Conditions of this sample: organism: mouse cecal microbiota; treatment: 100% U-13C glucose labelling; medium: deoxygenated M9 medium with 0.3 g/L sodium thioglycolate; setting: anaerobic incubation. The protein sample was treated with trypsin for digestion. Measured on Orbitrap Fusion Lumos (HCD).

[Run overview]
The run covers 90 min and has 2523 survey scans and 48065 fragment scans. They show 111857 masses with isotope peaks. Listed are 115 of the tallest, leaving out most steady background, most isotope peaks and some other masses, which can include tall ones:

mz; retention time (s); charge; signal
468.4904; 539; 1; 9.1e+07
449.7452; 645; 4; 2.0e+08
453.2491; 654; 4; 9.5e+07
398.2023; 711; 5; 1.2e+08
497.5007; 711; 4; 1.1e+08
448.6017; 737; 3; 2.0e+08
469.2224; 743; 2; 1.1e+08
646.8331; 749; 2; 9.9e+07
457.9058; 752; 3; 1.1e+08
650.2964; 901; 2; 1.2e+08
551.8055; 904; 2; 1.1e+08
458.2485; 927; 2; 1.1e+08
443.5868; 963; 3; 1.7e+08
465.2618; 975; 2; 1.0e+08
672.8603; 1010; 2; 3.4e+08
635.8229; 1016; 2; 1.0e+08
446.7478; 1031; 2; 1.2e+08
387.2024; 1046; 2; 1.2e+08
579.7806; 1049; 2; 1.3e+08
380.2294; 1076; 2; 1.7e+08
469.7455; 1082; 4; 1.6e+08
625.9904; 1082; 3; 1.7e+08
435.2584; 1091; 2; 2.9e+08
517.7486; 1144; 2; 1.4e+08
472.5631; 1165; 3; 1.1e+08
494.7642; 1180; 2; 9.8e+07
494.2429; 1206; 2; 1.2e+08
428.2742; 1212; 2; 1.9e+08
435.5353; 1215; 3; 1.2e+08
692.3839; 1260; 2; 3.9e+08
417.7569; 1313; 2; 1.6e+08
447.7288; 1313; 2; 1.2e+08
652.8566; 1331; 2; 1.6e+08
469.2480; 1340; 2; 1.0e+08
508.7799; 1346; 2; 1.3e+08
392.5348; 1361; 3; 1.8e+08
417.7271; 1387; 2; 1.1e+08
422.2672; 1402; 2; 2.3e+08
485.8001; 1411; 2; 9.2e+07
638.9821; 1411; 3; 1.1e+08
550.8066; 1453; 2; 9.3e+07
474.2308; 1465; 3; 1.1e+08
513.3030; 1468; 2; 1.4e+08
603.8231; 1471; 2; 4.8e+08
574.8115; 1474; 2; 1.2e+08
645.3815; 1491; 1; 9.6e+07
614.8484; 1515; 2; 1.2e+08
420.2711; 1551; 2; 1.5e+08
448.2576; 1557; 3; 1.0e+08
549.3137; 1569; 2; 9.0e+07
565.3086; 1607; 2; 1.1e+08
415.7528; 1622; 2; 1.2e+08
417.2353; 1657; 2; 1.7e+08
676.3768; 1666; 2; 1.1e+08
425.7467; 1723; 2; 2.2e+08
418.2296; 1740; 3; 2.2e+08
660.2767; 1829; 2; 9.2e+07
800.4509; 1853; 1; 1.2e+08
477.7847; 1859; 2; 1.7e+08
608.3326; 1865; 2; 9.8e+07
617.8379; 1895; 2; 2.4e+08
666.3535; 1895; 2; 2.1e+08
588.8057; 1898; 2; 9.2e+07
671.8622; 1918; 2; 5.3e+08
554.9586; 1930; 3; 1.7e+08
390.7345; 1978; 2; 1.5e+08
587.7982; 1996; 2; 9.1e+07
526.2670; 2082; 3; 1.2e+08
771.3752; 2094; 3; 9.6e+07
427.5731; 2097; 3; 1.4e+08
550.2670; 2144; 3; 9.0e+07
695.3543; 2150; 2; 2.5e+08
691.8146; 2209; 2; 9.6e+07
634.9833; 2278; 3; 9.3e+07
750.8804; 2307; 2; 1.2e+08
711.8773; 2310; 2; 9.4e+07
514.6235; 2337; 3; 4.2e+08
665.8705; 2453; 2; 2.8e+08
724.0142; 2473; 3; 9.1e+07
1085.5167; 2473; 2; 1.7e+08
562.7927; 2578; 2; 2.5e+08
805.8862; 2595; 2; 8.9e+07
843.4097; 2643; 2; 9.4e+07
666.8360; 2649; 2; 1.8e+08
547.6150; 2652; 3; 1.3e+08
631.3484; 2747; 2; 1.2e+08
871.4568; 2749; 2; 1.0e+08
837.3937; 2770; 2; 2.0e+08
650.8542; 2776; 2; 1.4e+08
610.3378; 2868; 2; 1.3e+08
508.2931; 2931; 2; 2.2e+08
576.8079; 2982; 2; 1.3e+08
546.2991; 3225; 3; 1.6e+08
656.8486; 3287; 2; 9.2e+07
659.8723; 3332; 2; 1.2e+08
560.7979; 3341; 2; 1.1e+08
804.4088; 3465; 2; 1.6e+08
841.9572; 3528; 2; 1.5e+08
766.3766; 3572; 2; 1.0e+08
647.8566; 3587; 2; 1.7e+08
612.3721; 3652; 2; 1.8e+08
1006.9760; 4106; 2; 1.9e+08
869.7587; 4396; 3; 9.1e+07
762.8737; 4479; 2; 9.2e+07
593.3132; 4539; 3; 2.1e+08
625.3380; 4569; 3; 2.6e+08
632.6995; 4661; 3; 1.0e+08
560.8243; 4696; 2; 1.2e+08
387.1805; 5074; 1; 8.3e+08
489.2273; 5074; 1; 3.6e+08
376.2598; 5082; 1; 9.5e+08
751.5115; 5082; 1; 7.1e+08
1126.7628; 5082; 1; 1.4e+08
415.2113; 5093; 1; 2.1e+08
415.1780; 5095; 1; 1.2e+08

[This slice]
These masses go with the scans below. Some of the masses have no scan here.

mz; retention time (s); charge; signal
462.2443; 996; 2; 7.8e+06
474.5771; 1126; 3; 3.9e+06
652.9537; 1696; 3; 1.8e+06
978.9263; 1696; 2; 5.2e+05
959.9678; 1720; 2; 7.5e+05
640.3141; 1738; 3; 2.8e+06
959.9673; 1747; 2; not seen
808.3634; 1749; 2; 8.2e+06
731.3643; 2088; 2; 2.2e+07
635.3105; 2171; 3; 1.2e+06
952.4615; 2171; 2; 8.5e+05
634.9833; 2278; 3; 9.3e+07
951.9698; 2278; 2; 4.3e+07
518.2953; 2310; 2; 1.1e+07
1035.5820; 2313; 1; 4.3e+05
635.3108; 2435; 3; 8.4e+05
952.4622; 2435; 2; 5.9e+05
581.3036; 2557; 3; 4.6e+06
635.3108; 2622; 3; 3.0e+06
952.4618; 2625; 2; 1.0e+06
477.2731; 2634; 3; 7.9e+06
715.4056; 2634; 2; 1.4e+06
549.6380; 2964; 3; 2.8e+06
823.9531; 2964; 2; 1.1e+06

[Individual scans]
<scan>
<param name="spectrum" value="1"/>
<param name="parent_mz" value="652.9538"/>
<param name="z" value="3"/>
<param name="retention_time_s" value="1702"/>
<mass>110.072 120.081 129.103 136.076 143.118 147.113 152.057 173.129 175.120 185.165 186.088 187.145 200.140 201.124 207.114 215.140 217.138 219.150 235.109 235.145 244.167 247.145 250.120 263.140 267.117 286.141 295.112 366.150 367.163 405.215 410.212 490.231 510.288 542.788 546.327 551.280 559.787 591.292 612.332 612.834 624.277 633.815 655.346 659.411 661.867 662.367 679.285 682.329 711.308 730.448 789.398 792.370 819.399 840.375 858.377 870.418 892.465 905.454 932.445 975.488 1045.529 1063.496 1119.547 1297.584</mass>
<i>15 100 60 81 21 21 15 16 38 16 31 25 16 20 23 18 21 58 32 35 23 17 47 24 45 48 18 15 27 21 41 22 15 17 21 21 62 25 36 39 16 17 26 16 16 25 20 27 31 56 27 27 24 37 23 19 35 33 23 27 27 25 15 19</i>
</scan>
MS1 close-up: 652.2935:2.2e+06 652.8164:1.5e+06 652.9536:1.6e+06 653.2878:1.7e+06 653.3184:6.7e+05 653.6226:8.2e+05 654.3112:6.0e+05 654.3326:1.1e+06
Fragment annotation: y1 175.120, y5 624.277, y6 711.308, y7 858.377, y11 1297.584, y15++ 840.375, a2 250.120, int. ENVF 490.231, immonium H 110.072, immonium F 120.081, immonium Y 136.076
Best hit: NYASSHPENVFSYGNDR
Reliability: strong, 90%
Looks chimeric with: NADVLIC(cam)DTAGR [z=2] - b2 186.088, y6 679.285, y7 792.370, y8 905.454, y10 1119.547

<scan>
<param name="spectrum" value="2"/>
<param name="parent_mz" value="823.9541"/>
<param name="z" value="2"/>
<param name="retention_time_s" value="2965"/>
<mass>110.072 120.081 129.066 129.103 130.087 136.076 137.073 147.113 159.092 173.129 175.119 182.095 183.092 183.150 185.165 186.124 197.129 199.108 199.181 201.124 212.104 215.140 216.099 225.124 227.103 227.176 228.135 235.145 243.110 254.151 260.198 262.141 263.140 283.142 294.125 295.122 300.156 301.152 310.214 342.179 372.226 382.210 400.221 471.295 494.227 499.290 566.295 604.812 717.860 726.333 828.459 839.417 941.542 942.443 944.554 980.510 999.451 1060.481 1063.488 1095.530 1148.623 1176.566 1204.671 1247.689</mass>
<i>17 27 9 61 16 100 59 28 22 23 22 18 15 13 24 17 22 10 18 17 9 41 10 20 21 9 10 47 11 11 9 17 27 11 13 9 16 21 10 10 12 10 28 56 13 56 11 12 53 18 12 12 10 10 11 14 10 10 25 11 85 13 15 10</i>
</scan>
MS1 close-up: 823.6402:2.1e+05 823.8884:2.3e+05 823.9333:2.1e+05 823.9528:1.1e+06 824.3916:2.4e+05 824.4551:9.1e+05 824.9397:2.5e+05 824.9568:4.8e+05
Fragment annotation: y1 147.113, y2 262.141, y6 726.333, y7 839.417, y10 1148.623, y11 1247.689, b2 186.124, b3 301.152, b4 400.221, b5 499.290, y1-H2O 129.103, y1-NH3 130.087, b3-H2O 283.142, b4-H2O 382.210, a4 372.226, a5 471.295, int. PVI 310.214, immonium Y 136.076
Best hit: KGDVVPVIITAYEDK
Reliability: very strong, 99%

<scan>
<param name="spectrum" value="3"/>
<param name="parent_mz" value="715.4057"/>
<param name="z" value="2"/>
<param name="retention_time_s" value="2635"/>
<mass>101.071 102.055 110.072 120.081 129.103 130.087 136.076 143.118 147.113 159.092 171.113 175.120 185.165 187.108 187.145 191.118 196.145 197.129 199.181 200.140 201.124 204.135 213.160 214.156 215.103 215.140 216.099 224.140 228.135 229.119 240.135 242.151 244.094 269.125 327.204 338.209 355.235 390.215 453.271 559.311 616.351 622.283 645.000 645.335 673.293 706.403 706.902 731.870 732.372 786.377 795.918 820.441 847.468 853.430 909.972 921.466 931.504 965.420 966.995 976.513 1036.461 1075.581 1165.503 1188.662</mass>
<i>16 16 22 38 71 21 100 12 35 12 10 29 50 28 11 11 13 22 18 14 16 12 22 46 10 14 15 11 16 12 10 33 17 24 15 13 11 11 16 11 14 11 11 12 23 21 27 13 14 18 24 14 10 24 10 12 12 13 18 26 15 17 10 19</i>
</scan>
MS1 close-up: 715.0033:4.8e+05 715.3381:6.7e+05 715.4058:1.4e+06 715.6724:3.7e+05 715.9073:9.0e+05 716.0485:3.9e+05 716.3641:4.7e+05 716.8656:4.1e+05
Fragment annotation: y1 147.113, y3 390.215, y7 847.468, y8 976.513, y9 1075.581, y10 1188.662, b2 242.151, b3 355.235, y1-H2O 129.103, y1-NH3 130.087, b2-H2O 224.140, b3-NH3 338.209, a1 101.071, a2 214.156, prec-H2O++ 706.403, immonium E 102.055, immonium W 159.092, prec-H2O++ isotope 706.902
Best hit: QILVEESLKGWK
Reliability: very strong, 99%

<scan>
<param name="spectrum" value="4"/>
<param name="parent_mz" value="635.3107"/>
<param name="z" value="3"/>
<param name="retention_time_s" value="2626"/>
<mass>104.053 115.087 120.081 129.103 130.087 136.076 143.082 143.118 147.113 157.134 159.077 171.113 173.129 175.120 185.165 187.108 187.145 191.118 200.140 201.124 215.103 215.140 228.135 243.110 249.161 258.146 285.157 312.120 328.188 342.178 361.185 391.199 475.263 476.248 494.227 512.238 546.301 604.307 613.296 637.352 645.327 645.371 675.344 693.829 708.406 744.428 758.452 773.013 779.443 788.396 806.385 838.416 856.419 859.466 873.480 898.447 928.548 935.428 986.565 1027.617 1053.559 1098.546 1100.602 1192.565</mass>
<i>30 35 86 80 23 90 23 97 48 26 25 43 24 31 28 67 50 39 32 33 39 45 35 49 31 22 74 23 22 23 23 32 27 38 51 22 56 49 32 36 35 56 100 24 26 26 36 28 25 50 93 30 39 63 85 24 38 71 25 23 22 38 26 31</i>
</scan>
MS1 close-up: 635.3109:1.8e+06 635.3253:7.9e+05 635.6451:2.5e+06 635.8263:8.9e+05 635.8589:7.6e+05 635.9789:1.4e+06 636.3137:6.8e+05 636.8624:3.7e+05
Fragment annotation: y1 147.113, y4 476.248, y5 604.307, y6 675.344, y7 806.385, y8 935.428, y11 1192.565, y16++ 788.396, b2 143.082, b8 613.296, b11 856.419, b13 1098.546, y1-H2O 129.103, y1-NH3 130.087, y2-NH3 258.146, b4-NH3 312.120, b11-H2O 838.416, a2 115.087, int. GVA 228.135, int. AGGV 285.157, immonium M 104.053
Best hit: AAN(deam)AGGVAVSGLEMAQNSQK
Reliability: strong, 90%

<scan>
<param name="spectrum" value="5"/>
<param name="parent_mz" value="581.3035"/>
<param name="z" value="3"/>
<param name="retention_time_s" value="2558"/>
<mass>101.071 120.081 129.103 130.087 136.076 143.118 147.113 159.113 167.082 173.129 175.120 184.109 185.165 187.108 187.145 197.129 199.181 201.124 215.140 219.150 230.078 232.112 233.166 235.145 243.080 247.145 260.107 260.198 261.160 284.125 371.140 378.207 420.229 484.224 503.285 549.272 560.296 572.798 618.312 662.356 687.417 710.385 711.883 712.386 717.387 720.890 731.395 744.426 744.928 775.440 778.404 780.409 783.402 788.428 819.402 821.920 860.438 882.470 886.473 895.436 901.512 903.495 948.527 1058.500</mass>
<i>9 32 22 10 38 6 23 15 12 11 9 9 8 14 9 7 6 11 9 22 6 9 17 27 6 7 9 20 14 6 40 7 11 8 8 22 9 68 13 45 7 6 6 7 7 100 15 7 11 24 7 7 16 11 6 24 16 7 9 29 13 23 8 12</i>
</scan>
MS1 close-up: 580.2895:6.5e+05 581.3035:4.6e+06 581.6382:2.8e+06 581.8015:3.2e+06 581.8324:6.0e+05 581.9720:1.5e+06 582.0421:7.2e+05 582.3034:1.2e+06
Fragment annotation: y1 147.113, y2 260.198, y4 503.285, y5 618.312, y6 731.395, y7 860.438, y12++ 720.890, y13++ 778.404, y14++ 821.920, b2 187.108, b7 783.402, b8 882.470, y1-H2O 129.103, y1-NH3 130.087, y12-H2O++ 711.883, b3-H2O 284.125, a2 159.113, int. PREVVE 710.385, immonium Q 101.071, y12-H2O++ isotope 712.386
Best hit: VSDPREVVELDQDIK
Reliability: very strong, 99%

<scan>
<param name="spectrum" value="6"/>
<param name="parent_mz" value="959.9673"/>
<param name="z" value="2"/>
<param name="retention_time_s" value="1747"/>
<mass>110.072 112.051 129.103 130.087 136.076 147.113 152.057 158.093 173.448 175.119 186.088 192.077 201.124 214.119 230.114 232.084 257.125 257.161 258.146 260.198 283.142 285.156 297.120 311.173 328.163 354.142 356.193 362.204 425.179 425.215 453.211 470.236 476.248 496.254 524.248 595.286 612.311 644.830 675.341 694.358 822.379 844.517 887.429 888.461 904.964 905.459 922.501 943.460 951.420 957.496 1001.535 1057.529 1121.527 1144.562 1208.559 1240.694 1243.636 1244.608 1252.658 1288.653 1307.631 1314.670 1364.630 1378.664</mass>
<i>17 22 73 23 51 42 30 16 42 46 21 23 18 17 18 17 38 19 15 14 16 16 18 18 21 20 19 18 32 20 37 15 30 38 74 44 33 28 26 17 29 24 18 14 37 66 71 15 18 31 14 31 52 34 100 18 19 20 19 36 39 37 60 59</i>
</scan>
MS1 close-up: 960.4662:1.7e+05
Relative to scan 4, this peptide measures about 15.01 Da heavier. The peaks in common include scan 4's y1, y4 and y6.
Fragment annotation: y1 147.113, y3 362.204, y4 476.248, y6 675.341, y7 822.379, y8 951.420, y10 1121.527, y11 1208.559, y12 1307.631, y13 1378.664, b3 257.125, b4 328.163, b8 612.311, y1-H2O 129.103, y1-NH3 130.087, y2-H2O 257.161, y2-NH3 258.146, y8-CH4SO 887.429, y10-CH4SO 1057.529, y11-CH4SO 1144.562, y12-CH4SO 1243.636, y13-CH4SO 1314.670, b6-NH3 425.179, b7-NH3 524.248, b8-NH3 595.286, b9-NH3 694.358, int. AGG 186.088, int. GGV 214.119, int. AGGV 285.156
Best hit: AANAGGVAVSGLEM(ox)AQNSQK
Reliability: very strong, 99%

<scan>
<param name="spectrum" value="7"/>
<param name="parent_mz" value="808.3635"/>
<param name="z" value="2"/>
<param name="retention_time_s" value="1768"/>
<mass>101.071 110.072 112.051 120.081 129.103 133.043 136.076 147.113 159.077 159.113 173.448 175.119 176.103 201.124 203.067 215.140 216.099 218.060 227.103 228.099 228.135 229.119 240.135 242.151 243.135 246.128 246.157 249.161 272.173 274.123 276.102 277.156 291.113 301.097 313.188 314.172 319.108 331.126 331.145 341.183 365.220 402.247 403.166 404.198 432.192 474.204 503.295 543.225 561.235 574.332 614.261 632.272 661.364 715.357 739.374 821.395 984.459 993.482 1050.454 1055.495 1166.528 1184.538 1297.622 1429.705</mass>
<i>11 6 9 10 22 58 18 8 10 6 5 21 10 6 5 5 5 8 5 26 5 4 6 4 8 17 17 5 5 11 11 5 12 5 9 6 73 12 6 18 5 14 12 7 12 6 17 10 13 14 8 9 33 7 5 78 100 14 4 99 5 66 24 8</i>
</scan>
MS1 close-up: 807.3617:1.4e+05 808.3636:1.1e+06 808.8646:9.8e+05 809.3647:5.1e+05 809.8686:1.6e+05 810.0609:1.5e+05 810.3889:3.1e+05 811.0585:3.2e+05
Fragment annotation: y1 175.119, y2 246.157, y4 402.247, y5 503.295, y6 574.332, y7 661.364, y8 821.395, y9 984.459, y10 1055.495, y11 1184.538, y12 1297.622, b2 159.077, b3 319.108, b4 432.192, b5 561.235, b6 632.272, y11-H2O 1166.528, b3-H2O 301.097, b5-H2O 543.225, b6-H2O 614.261, a3 291.113, a4 404.198, int. LE-CO 215.140, int. GC(cam) 218.060, int. GVA 228.135, int. LE 243.135, int. C(cam)L-CO 246.128, int. C(cam)L 274.123, int. LEA 314.172, int. GC(cam)L 331.145, int. C(cam)LE 403.166, int. C(cam)LEA 474.204, immonium C(cam) 133.043, immonium Y 136.076
Best hit: TGC(cam)LEAYC(cam)SATGVAR
Reliability: very strong, 99%

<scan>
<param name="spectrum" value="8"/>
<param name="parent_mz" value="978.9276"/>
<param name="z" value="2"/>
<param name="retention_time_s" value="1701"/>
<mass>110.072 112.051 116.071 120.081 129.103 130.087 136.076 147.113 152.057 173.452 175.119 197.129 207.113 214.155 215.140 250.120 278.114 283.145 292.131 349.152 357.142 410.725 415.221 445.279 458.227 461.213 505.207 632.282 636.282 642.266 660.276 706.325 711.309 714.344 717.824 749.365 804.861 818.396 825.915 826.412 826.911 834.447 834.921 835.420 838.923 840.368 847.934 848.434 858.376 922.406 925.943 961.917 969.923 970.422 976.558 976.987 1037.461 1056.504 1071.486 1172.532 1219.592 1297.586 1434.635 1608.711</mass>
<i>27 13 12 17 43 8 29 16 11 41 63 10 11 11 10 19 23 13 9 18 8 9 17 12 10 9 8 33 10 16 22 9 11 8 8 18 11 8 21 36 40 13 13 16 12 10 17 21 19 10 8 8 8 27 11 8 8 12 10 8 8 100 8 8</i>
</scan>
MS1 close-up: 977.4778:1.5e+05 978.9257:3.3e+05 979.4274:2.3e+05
The same neutral mass as scan 1, in a different charge state and at about the same time. The peaks in common include that scan's y1, y6, y7, y11 and y15++.
Fragment annotation: y1 175.119, y4 461.213, y6 711.309, y7 858.376, y9 1071.486, y11 1297.586, y12 1434.635, y12++ 717.824, y14 1608.711, y14++ 804.861, y15++ 840.368, b2 278.114, b3 349.152, b6 660.276, b5-H2O 505.207, b6-H2O 642.266, a2 250.120, a6 632.282, prec-H2O++ 969.923, prec-NH3++ 970.422, immonium H 110.072, immonium F 120.081, immonium Y 136.076
Best hit: NYASSHPENVFSYGNDR
Reliability: very strong, 99%

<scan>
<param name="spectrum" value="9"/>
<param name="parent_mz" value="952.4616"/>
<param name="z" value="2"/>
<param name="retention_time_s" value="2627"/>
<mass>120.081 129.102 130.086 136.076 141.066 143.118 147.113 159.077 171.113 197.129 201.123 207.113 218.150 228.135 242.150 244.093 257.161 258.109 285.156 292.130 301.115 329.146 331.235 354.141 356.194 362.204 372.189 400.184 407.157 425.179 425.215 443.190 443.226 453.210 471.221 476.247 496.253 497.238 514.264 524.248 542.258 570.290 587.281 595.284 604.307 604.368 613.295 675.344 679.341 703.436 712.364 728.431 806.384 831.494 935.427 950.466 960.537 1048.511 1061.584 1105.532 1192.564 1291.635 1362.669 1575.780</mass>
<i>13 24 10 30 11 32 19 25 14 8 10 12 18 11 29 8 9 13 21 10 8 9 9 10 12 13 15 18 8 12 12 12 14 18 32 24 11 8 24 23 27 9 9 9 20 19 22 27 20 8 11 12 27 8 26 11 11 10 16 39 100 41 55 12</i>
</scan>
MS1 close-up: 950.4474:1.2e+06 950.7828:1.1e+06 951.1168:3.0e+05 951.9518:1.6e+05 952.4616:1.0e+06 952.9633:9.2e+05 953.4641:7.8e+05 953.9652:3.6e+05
The same neutral mass as scan 4, in a different charge state and at about the same time. Recurring here: scan 4's b8, y1, y4, y5, y6, y7, y8 and y11.
Fragment annotation: y1 147.113, y3 362.204, y4 476.247, y5 604.307, y6 675.344, y7 806.384, y8 935.427, y9 1048.511, y10 1105.532, y11 1192.564, y12 1291.635, y13 1362.669, y16 1575.780, b3 258.109, b4 329.146, b6 443.190, b7 542.258, b8 613.295, b9 712.364, y1-H2O 129.102, y1-NH3 130.086, y2-H2O 257.161, y5-NH3 587.281, b6-H2O 425.179, b7-H2O 524.248, b8-H2O 595.284, a7 514.264, int. VA-CO 143.118, int. VA 171.113, int. GVA 228.135, int. N(deam)AG 244.093, int. AGGV 285.156, int. N(deam)AGG 301.115
Best hit: AAN(deam)AGGVAVSGLEMAQNSQK
Reliability: strong, 95%

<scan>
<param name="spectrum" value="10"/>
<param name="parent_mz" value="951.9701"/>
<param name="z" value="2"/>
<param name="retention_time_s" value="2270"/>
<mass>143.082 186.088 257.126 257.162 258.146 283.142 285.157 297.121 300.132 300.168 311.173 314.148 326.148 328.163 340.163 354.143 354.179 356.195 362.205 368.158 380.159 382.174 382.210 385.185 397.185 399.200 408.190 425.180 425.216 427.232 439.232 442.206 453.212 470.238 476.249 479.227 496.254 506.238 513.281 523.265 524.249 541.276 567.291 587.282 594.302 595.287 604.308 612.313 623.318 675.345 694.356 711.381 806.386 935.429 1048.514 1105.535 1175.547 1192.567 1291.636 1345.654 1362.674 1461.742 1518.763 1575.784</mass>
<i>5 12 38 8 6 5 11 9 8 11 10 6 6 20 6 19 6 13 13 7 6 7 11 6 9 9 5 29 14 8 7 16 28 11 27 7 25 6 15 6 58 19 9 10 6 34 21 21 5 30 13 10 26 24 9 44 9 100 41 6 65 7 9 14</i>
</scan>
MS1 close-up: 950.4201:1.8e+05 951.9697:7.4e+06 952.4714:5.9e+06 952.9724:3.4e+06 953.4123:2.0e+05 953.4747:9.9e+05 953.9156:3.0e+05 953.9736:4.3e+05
Relative to scan 9, the neutral mass is about 0.98 Da lighter. Recurring here: scan 9's y7, y8, y9, y10, y11, y12, y13 and y16. Moved by the same mass: scan 9's b3 to 257.126, b4 to 328.163, b6 to 442.206, b7 to 541.276, b8 to 612.313.
Fragment annotation: y3 362.205, y4 476.249, y5 604.308, y6 675.345, y7 806.386, y8 935.429, y9 1048.514, y10 1105.535, y11 1192.567, y12 1291.636, y13 1362.674, y14 1461.742, y15 1518.763, y16 1575.784, b2 143.082, b3 257.126, b4 328.163, b5 385.185, b6 442.206, b7 541.276, b8 612.313, b9 711.381, y2-H2O 257.162, y2-NH3 258.146, y5-NH3 587.282, y11-NH3 1175.547, y13-NH3 1345.654, b5-NH3 368.158, b6-NH3 425.180, b7-H2O 523.265, b7-NH3 524.249, b8-H2O 594.302, b8-NH3 595.287, b9-NH3 694.356, a4 300.168, a7 513.281, int. AN 186.088, int. AGGV 285.157, int. NAGG 300.132, int. AQN 314.148
Best hit: AANAGGVAVSGLEMAQNSQK
Reliability: very strong, 99%

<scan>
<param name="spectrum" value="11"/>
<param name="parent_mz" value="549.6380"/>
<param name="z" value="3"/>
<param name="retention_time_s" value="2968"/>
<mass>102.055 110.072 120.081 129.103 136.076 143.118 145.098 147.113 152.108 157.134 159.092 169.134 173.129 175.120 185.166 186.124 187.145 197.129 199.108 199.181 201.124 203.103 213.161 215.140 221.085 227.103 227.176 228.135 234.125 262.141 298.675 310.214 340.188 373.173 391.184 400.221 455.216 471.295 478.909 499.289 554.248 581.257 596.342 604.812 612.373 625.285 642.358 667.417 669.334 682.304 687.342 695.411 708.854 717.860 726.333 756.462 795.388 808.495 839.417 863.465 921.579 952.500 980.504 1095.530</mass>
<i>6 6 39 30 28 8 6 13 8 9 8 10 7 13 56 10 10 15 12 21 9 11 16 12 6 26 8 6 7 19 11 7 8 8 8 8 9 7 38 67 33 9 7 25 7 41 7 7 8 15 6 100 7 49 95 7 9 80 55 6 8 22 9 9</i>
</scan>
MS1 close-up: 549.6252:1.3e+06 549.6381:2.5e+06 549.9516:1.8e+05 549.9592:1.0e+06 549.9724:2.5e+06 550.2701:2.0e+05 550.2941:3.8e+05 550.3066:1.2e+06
Same neutral mass as scan 2, in a different charge state and at about the same time. Recurring here: scan 2's b2, b4, b5, y1, y2, y6 and y7.
Fragment annotation: y1 147.113, y2 262.141, y3 391.184, y4 554.248, y5 625.285, y6 726.333, y7 839.417, y8 952.500, b2 186.124, b4 400.221, b5 499.289, b6 596.342, b6++ 298.675, b7 695.411, b8 808.495, b9 921.579, y1-H2O 129.103, y3-H2O 373.173, a5 471.295, a7 667.417, int. VP-CO 169.134, int. VI-CO 185.166, int. IT-CO 187.145, int. VP 197.129, int. II-CO 199.181, int. VI 213.161, int. IT 215.140, int. II 227.176, int. PVI 310.214, immonium E 102.055, immonium Y 136.076
Best hit: KGDVVPVIITAYEDK
Reliability: very strong, 99%

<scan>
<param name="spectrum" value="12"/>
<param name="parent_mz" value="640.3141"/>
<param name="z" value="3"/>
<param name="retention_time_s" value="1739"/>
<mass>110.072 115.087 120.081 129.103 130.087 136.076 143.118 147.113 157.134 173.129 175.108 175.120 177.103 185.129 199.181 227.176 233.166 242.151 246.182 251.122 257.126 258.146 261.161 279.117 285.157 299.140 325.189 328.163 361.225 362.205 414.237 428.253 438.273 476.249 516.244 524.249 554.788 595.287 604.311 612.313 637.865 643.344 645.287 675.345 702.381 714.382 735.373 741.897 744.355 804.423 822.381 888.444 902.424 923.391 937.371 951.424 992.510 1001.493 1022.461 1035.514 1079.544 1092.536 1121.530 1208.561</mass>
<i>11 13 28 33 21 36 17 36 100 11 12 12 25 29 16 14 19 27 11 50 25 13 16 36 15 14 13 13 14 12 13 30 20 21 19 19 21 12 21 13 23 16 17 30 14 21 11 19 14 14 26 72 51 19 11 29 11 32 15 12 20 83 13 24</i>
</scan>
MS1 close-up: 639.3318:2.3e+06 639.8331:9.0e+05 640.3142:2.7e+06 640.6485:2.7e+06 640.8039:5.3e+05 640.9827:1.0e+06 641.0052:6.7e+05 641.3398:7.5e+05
The same neutral mass as scan 6, at another charge and at about the same time. The peaks in common include scan 6's y1, y3, y4, y6, y7, y8, y10 and y11.
Fragment annotation: y1 147.113, y3 362.205, y4 476.249, y5 604.311, y6 675.345, y7 822.381, y8 951.424, y10 1121.530, y11 1208.561, b3 257.126, b4 328.163, b8 612.313, y1-H2O 129.103, y1-NH3 130.087, y2-NH3 258.146, b7-NH3 524.249, b8-NH3 595.287, b13-H2O 1079.544, a2 115.087, int. AGGV 285.157
Best hit: AANAGGVAVSGLEM(ox)AQNSQK
Reliability: very strong, 99%

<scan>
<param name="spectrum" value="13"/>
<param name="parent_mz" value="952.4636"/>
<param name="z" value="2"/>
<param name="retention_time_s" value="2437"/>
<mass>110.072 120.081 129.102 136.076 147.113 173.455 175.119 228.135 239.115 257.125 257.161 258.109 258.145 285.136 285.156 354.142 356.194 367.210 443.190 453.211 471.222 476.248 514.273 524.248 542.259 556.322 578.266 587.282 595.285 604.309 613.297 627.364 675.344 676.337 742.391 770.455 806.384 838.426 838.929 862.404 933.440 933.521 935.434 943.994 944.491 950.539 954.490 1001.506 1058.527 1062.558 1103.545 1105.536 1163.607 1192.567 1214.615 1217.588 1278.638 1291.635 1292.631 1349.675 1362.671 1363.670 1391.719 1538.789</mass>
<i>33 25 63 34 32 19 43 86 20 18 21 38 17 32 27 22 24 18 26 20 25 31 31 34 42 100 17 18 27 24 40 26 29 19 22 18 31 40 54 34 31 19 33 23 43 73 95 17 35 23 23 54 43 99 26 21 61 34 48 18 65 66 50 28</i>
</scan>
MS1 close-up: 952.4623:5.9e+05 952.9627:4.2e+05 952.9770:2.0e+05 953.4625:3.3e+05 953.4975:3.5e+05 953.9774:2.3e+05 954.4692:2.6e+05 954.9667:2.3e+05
The same neutral mass as scan 4, at another charge, but 3 min earlier. The peaks in common include that scan's b8, y1, y4, y5, y6, y7, y8 and y11.
Fragment annotation: y1 147.113, y4 476.248, y5 604.309, y6 675.344, y7 806.384, y8 935.434, y10 1105.536, y11 1192.567, y12 1291.635, y13 1362.671, b3 258.109, b6 443.190, b7 542.259, b8 613.297, y1-H2O 129.102, y2-H2O 257.161, y2-NH3 258.145, y5-NH3 587.282, b7-H2O 524.248, b8-H2O 595.285, int. GVA 228.135, int. AGGV 285.156, y12 isotope 1292.631, y13 isotope 1363.670
Best hit: AAN(deam)AGGVAVSGLEMAQNSQK
Reliability: strong, 95%

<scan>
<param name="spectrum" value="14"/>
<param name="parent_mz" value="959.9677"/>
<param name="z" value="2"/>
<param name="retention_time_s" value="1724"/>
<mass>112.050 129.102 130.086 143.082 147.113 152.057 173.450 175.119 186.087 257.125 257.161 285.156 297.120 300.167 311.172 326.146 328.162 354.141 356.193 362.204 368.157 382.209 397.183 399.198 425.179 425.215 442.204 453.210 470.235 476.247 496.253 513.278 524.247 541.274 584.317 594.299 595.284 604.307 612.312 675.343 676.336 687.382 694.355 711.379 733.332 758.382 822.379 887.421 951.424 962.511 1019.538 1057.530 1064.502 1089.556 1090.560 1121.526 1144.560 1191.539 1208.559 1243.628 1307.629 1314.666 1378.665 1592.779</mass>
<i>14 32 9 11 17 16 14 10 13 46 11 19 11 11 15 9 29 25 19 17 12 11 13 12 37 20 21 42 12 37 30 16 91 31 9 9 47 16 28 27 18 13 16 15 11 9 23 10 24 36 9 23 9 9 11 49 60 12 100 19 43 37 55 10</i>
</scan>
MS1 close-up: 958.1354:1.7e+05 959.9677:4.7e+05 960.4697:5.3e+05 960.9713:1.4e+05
Same neutral mass as scan 12, at another charge and at about the same time. Recurring here: scan 12's y3, y4, y5, y6, y7, y8, y10 and y11.
Fragment annotation: y1 147.113, y3 362.204, y4 476.247, y5 604.307, y6 675.343, y7 822.379, y8 951.424, y9 1064.502, y10 1121.526, y11 1208.559, y12 1307.629, y13 1378.665, b2 143.082, b3 257.125, b4 328.162, b6 442.204, b7 541.274, b8 612.312, b9 711.379, y1-H2O 129.102, y1-NH3 130.086, y2-H2O 257.161, y7-CH4SO 758.382, y8-CH4SO 887.421, y10-CH4SO 1057.530, y11-CH4SO 1144.560, y11-NH3 1191.539, y12-CH4SO 1243.628, y13-CH4SO 1314.666, b5-NH3 368.157, b6-NH3 425.179, b7-NH3 524.247, b8-H2O 594.299, b8-NH3 595.284, b9-NH3 694.355, a4 300.167, a7 513.278, a8 584.317, int. AN 186.087, int. AGGV 285.156
Best hit: AANAGGVAVSGLEM(ox)AQNSQK
Reliability: very strong, 99%

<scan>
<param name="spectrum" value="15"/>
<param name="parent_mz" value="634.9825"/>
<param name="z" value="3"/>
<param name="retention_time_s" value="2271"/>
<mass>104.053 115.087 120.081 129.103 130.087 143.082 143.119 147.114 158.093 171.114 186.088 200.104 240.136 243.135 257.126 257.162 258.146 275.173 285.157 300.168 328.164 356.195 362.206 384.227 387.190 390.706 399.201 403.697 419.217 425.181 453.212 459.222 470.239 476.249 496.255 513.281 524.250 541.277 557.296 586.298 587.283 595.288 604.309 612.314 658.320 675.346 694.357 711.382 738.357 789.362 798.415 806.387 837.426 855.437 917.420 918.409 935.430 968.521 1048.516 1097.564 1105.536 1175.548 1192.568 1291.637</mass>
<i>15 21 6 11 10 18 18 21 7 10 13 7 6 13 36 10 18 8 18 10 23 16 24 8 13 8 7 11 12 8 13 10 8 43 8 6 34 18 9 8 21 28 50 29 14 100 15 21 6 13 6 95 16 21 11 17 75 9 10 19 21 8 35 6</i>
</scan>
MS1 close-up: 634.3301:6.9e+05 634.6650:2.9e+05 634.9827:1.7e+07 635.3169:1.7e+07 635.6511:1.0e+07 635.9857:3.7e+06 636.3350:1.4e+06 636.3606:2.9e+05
Same neutral mass as scan 10, in a different charge state and at about the same time. The peaks in common include that scan's y5, y6, y7, y8, y9, y10, y11 and y12.
Fragment annotation: y1 147.114, y2 275.173, y3 362.206, y4 476.249, y5 604.309, y6 675.346, y7 806.387, y7++ 403.697, y8 935.430, y9 1048.516, y10 1105.536, y11 1192.568, y12 1291.637, b2 143.082, b3 257.126, b4 328.164, b7 541.277, b8 612.314, b9 711.382, b10 798.415, b11 855.437, b12 968.521, b13 1097.564, y1-H2O 129.103, y1-NH3 130.087, y2-H2O 257.162, y2-NH3 258.146, y4-NH3 459.222, y5-H2O 586.298, y5-NH3 587.283, y6-NH3 658.320, y7-NH3 789.362, y8-H2O 917.420, y8-NH3 918.409, y11-NH3 1175.548, b6-NH3 425.181, b7-NH3 524.250, b8-NH3 595.288, b9-NH3 694.357, b11-H2O 837.426, a2 115.087, a4 300.168, a7 513.281, int. VA-CO 143.119, int. AN-CO 158.093, int. VA 171.114, int. AN 186.088, int. AQ 200.104, int. LE 243.135, int. AGGV 285.157, int. SGLE 387.190, immonium M 104.053
Best hit: AANAGGVAVSGLEMAQNSQK
Reliability: very strong, 99%

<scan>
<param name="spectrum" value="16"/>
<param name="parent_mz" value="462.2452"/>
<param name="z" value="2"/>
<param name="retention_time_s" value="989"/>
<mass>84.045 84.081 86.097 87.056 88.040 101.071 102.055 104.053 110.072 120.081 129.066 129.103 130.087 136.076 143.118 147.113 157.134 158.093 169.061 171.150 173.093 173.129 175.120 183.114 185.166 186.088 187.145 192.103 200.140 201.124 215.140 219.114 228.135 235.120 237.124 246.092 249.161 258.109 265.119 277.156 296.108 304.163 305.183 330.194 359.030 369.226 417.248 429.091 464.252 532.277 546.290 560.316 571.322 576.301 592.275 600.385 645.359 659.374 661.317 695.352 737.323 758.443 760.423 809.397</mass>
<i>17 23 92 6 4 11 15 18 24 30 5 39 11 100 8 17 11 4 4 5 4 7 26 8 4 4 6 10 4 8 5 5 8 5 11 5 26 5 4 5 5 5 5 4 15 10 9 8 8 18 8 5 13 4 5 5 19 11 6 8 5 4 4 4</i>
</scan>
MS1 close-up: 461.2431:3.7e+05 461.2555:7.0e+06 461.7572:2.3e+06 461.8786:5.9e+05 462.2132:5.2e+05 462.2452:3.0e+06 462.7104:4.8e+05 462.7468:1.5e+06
Fragment annotation: y1 175.120, y3 417.248, y4 546.290, y5 659.374, y5++ 330.194, y6 760.423, b2 265.119, y1-NH3 158.093, a2 237.124, immonium E-H2O 84.045, immonium L/I 86.097, immonium E 102.055, immonium Y 136.076
Best hit: YTIEEIR
Reliability: very weak, 20%
Next best: YTIEELR - very weak, 20%; YLTELER - very weak, 20%; something unlisted - weak, 40%

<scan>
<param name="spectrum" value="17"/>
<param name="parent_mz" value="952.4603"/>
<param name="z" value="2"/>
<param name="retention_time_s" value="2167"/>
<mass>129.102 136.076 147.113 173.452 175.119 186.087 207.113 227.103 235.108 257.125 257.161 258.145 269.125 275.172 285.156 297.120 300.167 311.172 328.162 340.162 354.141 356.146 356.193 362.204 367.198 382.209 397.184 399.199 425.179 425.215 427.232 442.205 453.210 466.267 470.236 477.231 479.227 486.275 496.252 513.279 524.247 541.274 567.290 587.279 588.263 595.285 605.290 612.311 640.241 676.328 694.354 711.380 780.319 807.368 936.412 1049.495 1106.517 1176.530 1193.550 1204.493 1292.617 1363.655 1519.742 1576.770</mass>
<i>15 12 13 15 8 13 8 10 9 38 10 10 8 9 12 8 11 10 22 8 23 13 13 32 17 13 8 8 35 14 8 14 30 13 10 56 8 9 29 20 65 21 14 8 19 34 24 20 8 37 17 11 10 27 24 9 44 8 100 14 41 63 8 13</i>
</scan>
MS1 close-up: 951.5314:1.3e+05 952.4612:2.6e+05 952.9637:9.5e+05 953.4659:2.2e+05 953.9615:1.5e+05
Against scan 15, this peptide measures about 0.98 Da heavier. Shared peaks include scan 15's b3, b4, b7, b8, b9, y1, y2 and y3. Shifted by that mass: scan 15's y4 to 477.231, y5 to 605.290, y6 to 676.328, y7 to 807.368, y8 to 936.412.
Fragment annotation: y1 147.113, y2 275.172, y3 362.204, y4 477.231, y5 605.290, y6 676.328, y7 807.368, y8 936.412, y9 1049.495, y10 1106.517, y11 1193.550, y12 1292.617, y13 1363.655, y15 1519.742, y16 1576.770, b3 257.125, b4 328.162, b6 442.205, b7 541.274, b8 612.311, b9 711.380, y1-H2O 129.102, y2-H2O 257.161, y2-NH3 258.145, y5-H2O 587.279, y5-NH3 588.263, y11-NH3 1176.530, b6-NH3 425.179, b7-NH3 524.247, b8-NH3 595.285, b9-NH3 694.354, a4 300.167, a7 513.279, int. AN 186.087, int. AGGV 285.156
Best hit: AANAGGVAVSGLEMAQN(deam)SQK
Reliability: very strong, 99%

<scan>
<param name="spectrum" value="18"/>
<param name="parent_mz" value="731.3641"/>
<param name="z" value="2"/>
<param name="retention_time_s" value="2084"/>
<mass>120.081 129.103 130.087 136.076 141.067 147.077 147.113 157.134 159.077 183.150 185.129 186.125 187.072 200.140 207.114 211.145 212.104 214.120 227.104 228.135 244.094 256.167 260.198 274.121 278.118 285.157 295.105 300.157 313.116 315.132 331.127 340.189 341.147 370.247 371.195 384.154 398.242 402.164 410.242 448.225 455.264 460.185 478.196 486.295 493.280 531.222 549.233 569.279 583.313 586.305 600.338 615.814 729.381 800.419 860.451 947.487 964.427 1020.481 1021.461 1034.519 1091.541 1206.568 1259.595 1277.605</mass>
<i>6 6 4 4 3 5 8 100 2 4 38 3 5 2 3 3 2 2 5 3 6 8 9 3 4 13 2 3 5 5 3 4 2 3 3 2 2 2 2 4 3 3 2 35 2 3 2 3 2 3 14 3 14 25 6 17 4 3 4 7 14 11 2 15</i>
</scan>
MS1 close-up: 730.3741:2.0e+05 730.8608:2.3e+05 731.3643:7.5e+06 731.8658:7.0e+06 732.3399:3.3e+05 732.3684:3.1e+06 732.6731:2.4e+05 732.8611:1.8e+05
Fragment annotation: y1 147.113, y2 260.198, y4 486.295, y5 600.338, y6 729.381, y7 800.419, y8 947.487, y9 1034.519, y10 1091.541, y11 1206.568, y12 1277.605, b2 185.129, b3 256.167, b4 371.195, y1-H2O 129.103, y1-NH3 130.087, y5-NH3 583.313, y12-H2O 1259.595, a2 157.134, int. AD-CO 159.077, int. AD 187.072, int. NP 212.104, int. PE 227.104, int. EN 244.094, int. IAD 300.157, int. AEN 315.132, int. ADGS 331.127, int. PEI 340.189, int. ENP 341.147, immonium F 120.081
Best hit: AIADGSFAENPEIK
Reliability: very strong, 99%

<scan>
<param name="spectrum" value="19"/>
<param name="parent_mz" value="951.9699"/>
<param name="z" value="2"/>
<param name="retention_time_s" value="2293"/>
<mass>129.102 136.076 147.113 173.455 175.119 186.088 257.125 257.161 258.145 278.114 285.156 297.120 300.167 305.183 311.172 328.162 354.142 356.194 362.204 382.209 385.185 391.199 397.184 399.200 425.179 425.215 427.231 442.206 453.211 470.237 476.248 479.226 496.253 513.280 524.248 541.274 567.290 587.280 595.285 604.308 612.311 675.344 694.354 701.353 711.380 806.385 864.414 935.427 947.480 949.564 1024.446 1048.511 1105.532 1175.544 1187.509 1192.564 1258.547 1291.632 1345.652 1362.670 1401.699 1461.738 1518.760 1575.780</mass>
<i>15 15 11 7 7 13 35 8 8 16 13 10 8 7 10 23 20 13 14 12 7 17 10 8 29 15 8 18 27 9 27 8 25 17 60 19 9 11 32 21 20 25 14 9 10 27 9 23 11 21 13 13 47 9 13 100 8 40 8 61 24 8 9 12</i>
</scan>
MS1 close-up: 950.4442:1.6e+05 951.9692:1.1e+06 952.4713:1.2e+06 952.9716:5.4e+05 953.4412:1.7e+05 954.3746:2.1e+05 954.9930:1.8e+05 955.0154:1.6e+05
Same precursor as scan 10 and at about the same time. The peaks in common include scan 10's y9, y10, y11, y12, y13, y14, y15 and y16.
Fragment annotation: y1 147.113, y3 362.204, y4 476.248, y5 604.308, y6 675.344, y7 806.385, y8 935.427, y9 1048.511, y10 1105.532, y11 1192.564, y12 1291.632, y13 1362.670, y14 1461.738, y15 1518.760, y16 1575.780, b3 257.125, b4 328.162, b5 385.185, b6 442.206, b7 541.274, b8 612.311, b9 711.380, y1-H2O 129.102, y2-H2O 257.161, y2-NH3 258.145, y5-NH3 587.280, y11-NH3 1175.544, y13-NH3 1345.652, b6-NH3 425.179, b7-NH3 524.248, b8-NH3 595.285, b9-NH3 694.354, a4 300.167, a7 513.280, int. AN 186.088, int. AGGV 285.156
Best hit: AANAGGVAVSGLEMAQNSQK
Reliability: very strong, 99%

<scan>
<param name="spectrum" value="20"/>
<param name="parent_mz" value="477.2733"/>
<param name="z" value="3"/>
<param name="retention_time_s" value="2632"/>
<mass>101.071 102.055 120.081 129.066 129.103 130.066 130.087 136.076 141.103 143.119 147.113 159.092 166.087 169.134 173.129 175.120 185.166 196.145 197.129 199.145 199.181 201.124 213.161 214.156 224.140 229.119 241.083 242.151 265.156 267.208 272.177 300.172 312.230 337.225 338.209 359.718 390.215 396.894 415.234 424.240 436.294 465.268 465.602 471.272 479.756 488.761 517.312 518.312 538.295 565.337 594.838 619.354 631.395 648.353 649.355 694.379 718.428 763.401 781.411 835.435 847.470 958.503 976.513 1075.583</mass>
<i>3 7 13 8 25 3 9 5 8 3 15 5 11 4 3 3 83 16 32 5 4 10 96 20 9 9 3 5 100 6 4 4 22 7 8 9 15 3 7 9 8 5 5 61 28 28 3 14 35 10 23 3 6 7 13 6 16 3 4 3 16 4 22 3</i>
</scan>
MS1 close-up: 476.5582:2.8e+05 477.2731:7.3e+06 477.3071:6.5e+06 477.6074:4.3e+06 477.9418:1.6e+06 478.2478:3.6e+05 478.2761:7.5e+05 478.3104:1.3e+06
Same neutral mass as scan 3, at another charge and at about the same time. The peaks in common include that scan's b2, y1, y3, y7, y8 and y9.
Fragment annotation: y1 147.113, y3 390.215, y4 518.312, y5 631.395, y6 718.428, y6++ 359.718, y7 847.470, y7++ 424.240, y8 976.513, y8++ 488.761, y9 1075.583, y9++ 538.295, y10++ 594.838, y10+++ 396.894, b2 242.151, y1-H2O 129.103, y1-NH3 130.087, y7-H2O++ 415.234, y8-H2O 958.503, y8-H2O++ 479.756, b2-H2O 224.140, b3-H2O 337.225, b3-NH3 338.209, b4-H2O 436.294, b5-H2O 565.337, b6-H2O 694.379, b7-H2O 781.411, a1 101.071, a2 214.156, prec-H2O+++ 471.272, int. SL-CO 173.129, int. LV-CO 185.166, int. SL 201.124, int. LV 213.161, int. VE 229.119, immonium E 102.055, immonium W 159.092
Best hit: QILVEESLKGWK
Reliability: very strong, 99%

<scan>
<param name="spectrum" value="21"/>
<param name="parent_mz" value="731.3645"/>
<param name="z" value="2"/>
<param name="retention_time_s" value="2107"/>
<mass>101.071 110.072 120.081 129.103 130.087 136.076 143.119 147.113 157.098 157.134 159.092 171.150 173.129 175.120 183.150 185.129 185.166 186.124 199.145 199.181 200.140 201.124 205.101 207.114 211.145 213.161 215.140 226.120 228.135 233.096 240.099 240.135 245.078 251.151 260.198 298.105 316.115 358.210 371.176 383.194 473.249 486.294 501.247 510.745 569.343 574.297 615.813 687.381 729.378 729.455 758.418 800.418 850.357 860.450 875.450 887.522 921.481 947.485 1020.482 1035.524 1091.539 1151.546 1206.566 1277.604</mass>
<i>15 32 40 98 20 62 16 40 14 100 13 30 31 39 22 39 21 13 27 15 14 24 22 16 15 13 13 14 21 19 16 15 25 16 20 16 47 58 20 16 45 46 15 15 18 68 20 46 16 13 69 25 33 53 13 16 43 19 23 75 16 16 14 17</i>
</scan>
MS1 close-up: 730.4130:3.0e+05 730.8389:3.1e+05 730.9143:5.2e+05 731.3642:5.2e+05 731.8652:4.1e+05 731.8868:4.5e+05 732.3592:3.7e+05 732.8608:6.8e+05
Same precursor as scan 18 and at about the same time. Recurring here: scan 18's y2, y4, y6, y7, y8, y10, y11 and y12.
Fragment annotation: y1 147.113, y2 260.198, y4 486.294, y6 729.378, y7 800.418, y8 947.485, y10 1091.539, y11 1206.566, y12 1277.604, b2 185.129, y1-H2O 129.103, y1-NH3 130.087, a2 157.134, immonium F 120.081
Best hit: AIADGSFAENPEIK
Reliability: very strong, 99%
Looks chimeric with: EDAINYAITGPSGR [z=2] - y1 175.120, b2 245.078, b3 316.115, y5 473.249, y6 574.297, y7 687.381, y8 758.418, y9 921.481, y10 1035.524

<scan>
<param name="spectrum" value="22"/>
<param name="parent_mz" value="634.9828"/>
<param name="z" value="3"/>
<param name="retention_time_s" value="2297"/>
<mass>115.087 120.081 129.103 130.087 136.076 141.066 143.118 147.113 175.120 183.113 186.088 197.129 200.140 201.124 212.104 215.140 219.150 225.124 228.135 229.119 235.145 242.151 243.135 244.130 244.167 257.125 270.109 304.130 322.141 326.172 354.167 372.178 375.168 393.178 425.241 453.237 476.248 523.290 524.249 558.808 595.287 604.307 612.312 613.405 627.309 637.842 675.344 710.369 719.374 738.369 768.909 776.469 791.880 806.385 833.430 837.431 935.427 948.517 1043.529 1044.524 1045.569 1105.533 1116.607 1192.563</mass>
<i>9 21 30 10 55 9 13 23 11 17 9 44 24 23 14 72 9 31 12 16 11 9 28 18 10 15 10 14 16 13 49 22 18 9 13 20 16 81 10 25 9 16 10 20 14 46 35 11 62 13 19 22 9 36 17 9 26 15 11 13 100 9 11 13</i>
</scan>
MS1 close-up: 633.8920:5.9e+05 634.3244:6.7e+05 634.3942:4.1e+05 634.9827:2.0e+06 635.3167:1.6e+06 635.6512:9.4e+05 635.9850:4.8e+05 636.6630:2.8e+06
Same precursor as scan 15 and at about the same time. Recurring here: that scan's y1, y4, y5, y6, y7, y8, y10 and y11.
Fragment annotation: y1 147.113, y4 476.248, y5 604.307, y6 675.344, y7 806.385, y8 935.427, y10 1105.533, y11 1192.563, b3 257.125, b8 612.312, y1-H2O 129.103, y1-NH3 130.087, b7-NH3 524.249, b8-NH3 595.287, b11-H2O 837.431, a2 115.087
Best hit: AANAGGVAVSGLEMAQNSQK
Reliability: very strong, 99%

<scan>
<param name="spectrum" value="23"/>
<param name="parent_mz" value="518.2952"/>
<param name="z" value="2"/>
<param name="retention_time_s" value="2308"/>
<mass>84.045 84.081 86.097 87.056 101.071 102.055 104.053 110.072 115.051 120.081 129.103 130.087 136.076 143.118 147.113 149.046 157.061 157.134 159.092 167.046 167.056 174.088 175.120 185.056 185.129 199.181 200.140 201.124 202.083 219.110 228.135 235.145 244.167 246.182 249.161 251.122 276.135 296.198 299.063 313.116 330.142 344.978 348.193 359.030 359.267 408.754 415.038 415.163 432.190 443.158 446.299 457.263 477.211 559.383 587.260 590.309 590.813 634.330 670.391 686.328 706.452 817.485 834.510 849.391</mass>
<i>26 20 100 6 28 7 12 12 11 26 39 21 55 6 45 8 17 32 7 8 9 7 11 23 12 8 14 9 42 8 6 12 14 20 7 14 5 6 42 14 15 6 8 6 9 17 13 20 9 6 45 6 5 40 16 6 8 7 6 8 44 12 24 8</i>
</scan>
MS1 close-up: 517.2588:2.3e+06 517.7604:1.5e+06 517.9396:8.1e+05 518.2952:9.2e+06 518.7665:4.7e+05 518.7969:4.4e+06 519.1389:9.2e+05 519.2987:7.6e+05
Fragment annotation: y1 147.113, y2 246.182, y3 359.267, y4 446.299, y5 559.383, y6 706.452, y7 834.510, b2 202.083, b3 330.142, b4 477.211, y1-H2O 129.103, y1-NH3 130.087, y7-NH3 817.485, y7-H2O++ 408.754, b2-NH3 185.056, b3-NH3 313.116, a2 174.088, int. IS 201.124, int. QF 276.135, int. FIS 348.193, immonium Q-NH3 84.045, immonium K-NH3 84.081, immonium L/I 86.097, immonium N 87.056, immonium Q 101.071, immonium F 120.081
Best hit: SNQFISLVK
Reliability: very strong, 99%

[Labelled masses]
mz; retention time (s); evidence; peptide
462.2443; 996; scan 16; YTIEEIR (only a guess)
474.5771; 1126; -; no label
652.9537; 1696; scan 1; NYASSHPENVFSYGNDR
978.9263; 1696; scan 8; NYASSHPENVFSYGNDR
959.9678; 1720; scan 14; AANAGGVAVSGLEM(ox)AQNSQK
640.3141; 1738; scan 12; AANAGGVAVSGLEM(ox)AQNSQK
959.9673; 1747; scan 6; AANAGGVAVSGLEM(ox)AQNSQK
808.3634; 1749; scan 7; TGC(cam)LEAYC(cam)SATGVAR
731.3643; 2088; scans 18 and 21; AIADGSFAENPEIK
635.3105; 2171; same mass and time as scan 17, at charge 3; AANAGGVAVSGLEMAQN(deam)SQK
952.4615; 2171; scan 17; AANAGGVAVSGLEMAQN(deam)SQK
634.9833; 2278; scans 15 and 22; AANAGGVAVSGLEMAQNSQK
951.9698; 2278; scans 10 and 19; AANAGGVAVSGLEMAQNSQK
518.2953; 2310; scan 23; SNQFISLVK
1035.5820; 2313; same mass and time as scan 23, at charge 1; SNQFISLVK
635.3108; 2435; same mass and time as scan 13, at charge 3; AAN(deam)AGGVAVSGLEMAQNSQK
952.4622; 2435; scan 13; AAN(deam)AGGVAVSGLEMAQNSQK
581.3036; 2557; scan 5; VSDPREVVELDQDIK
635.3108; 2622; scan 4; AAN(deam)AGGVAVSGLEMAQNSQK
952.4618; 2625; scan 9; AAN(deam)AGGVAVSGLEMAQNSQK
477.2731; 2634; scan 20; QILVEESLKGWK
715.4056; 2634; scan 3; QILVEESLKGWK
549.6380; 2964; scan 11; KGDVVPVIITAYEDK
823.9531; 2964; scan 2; KGDVVPVIITAYEDK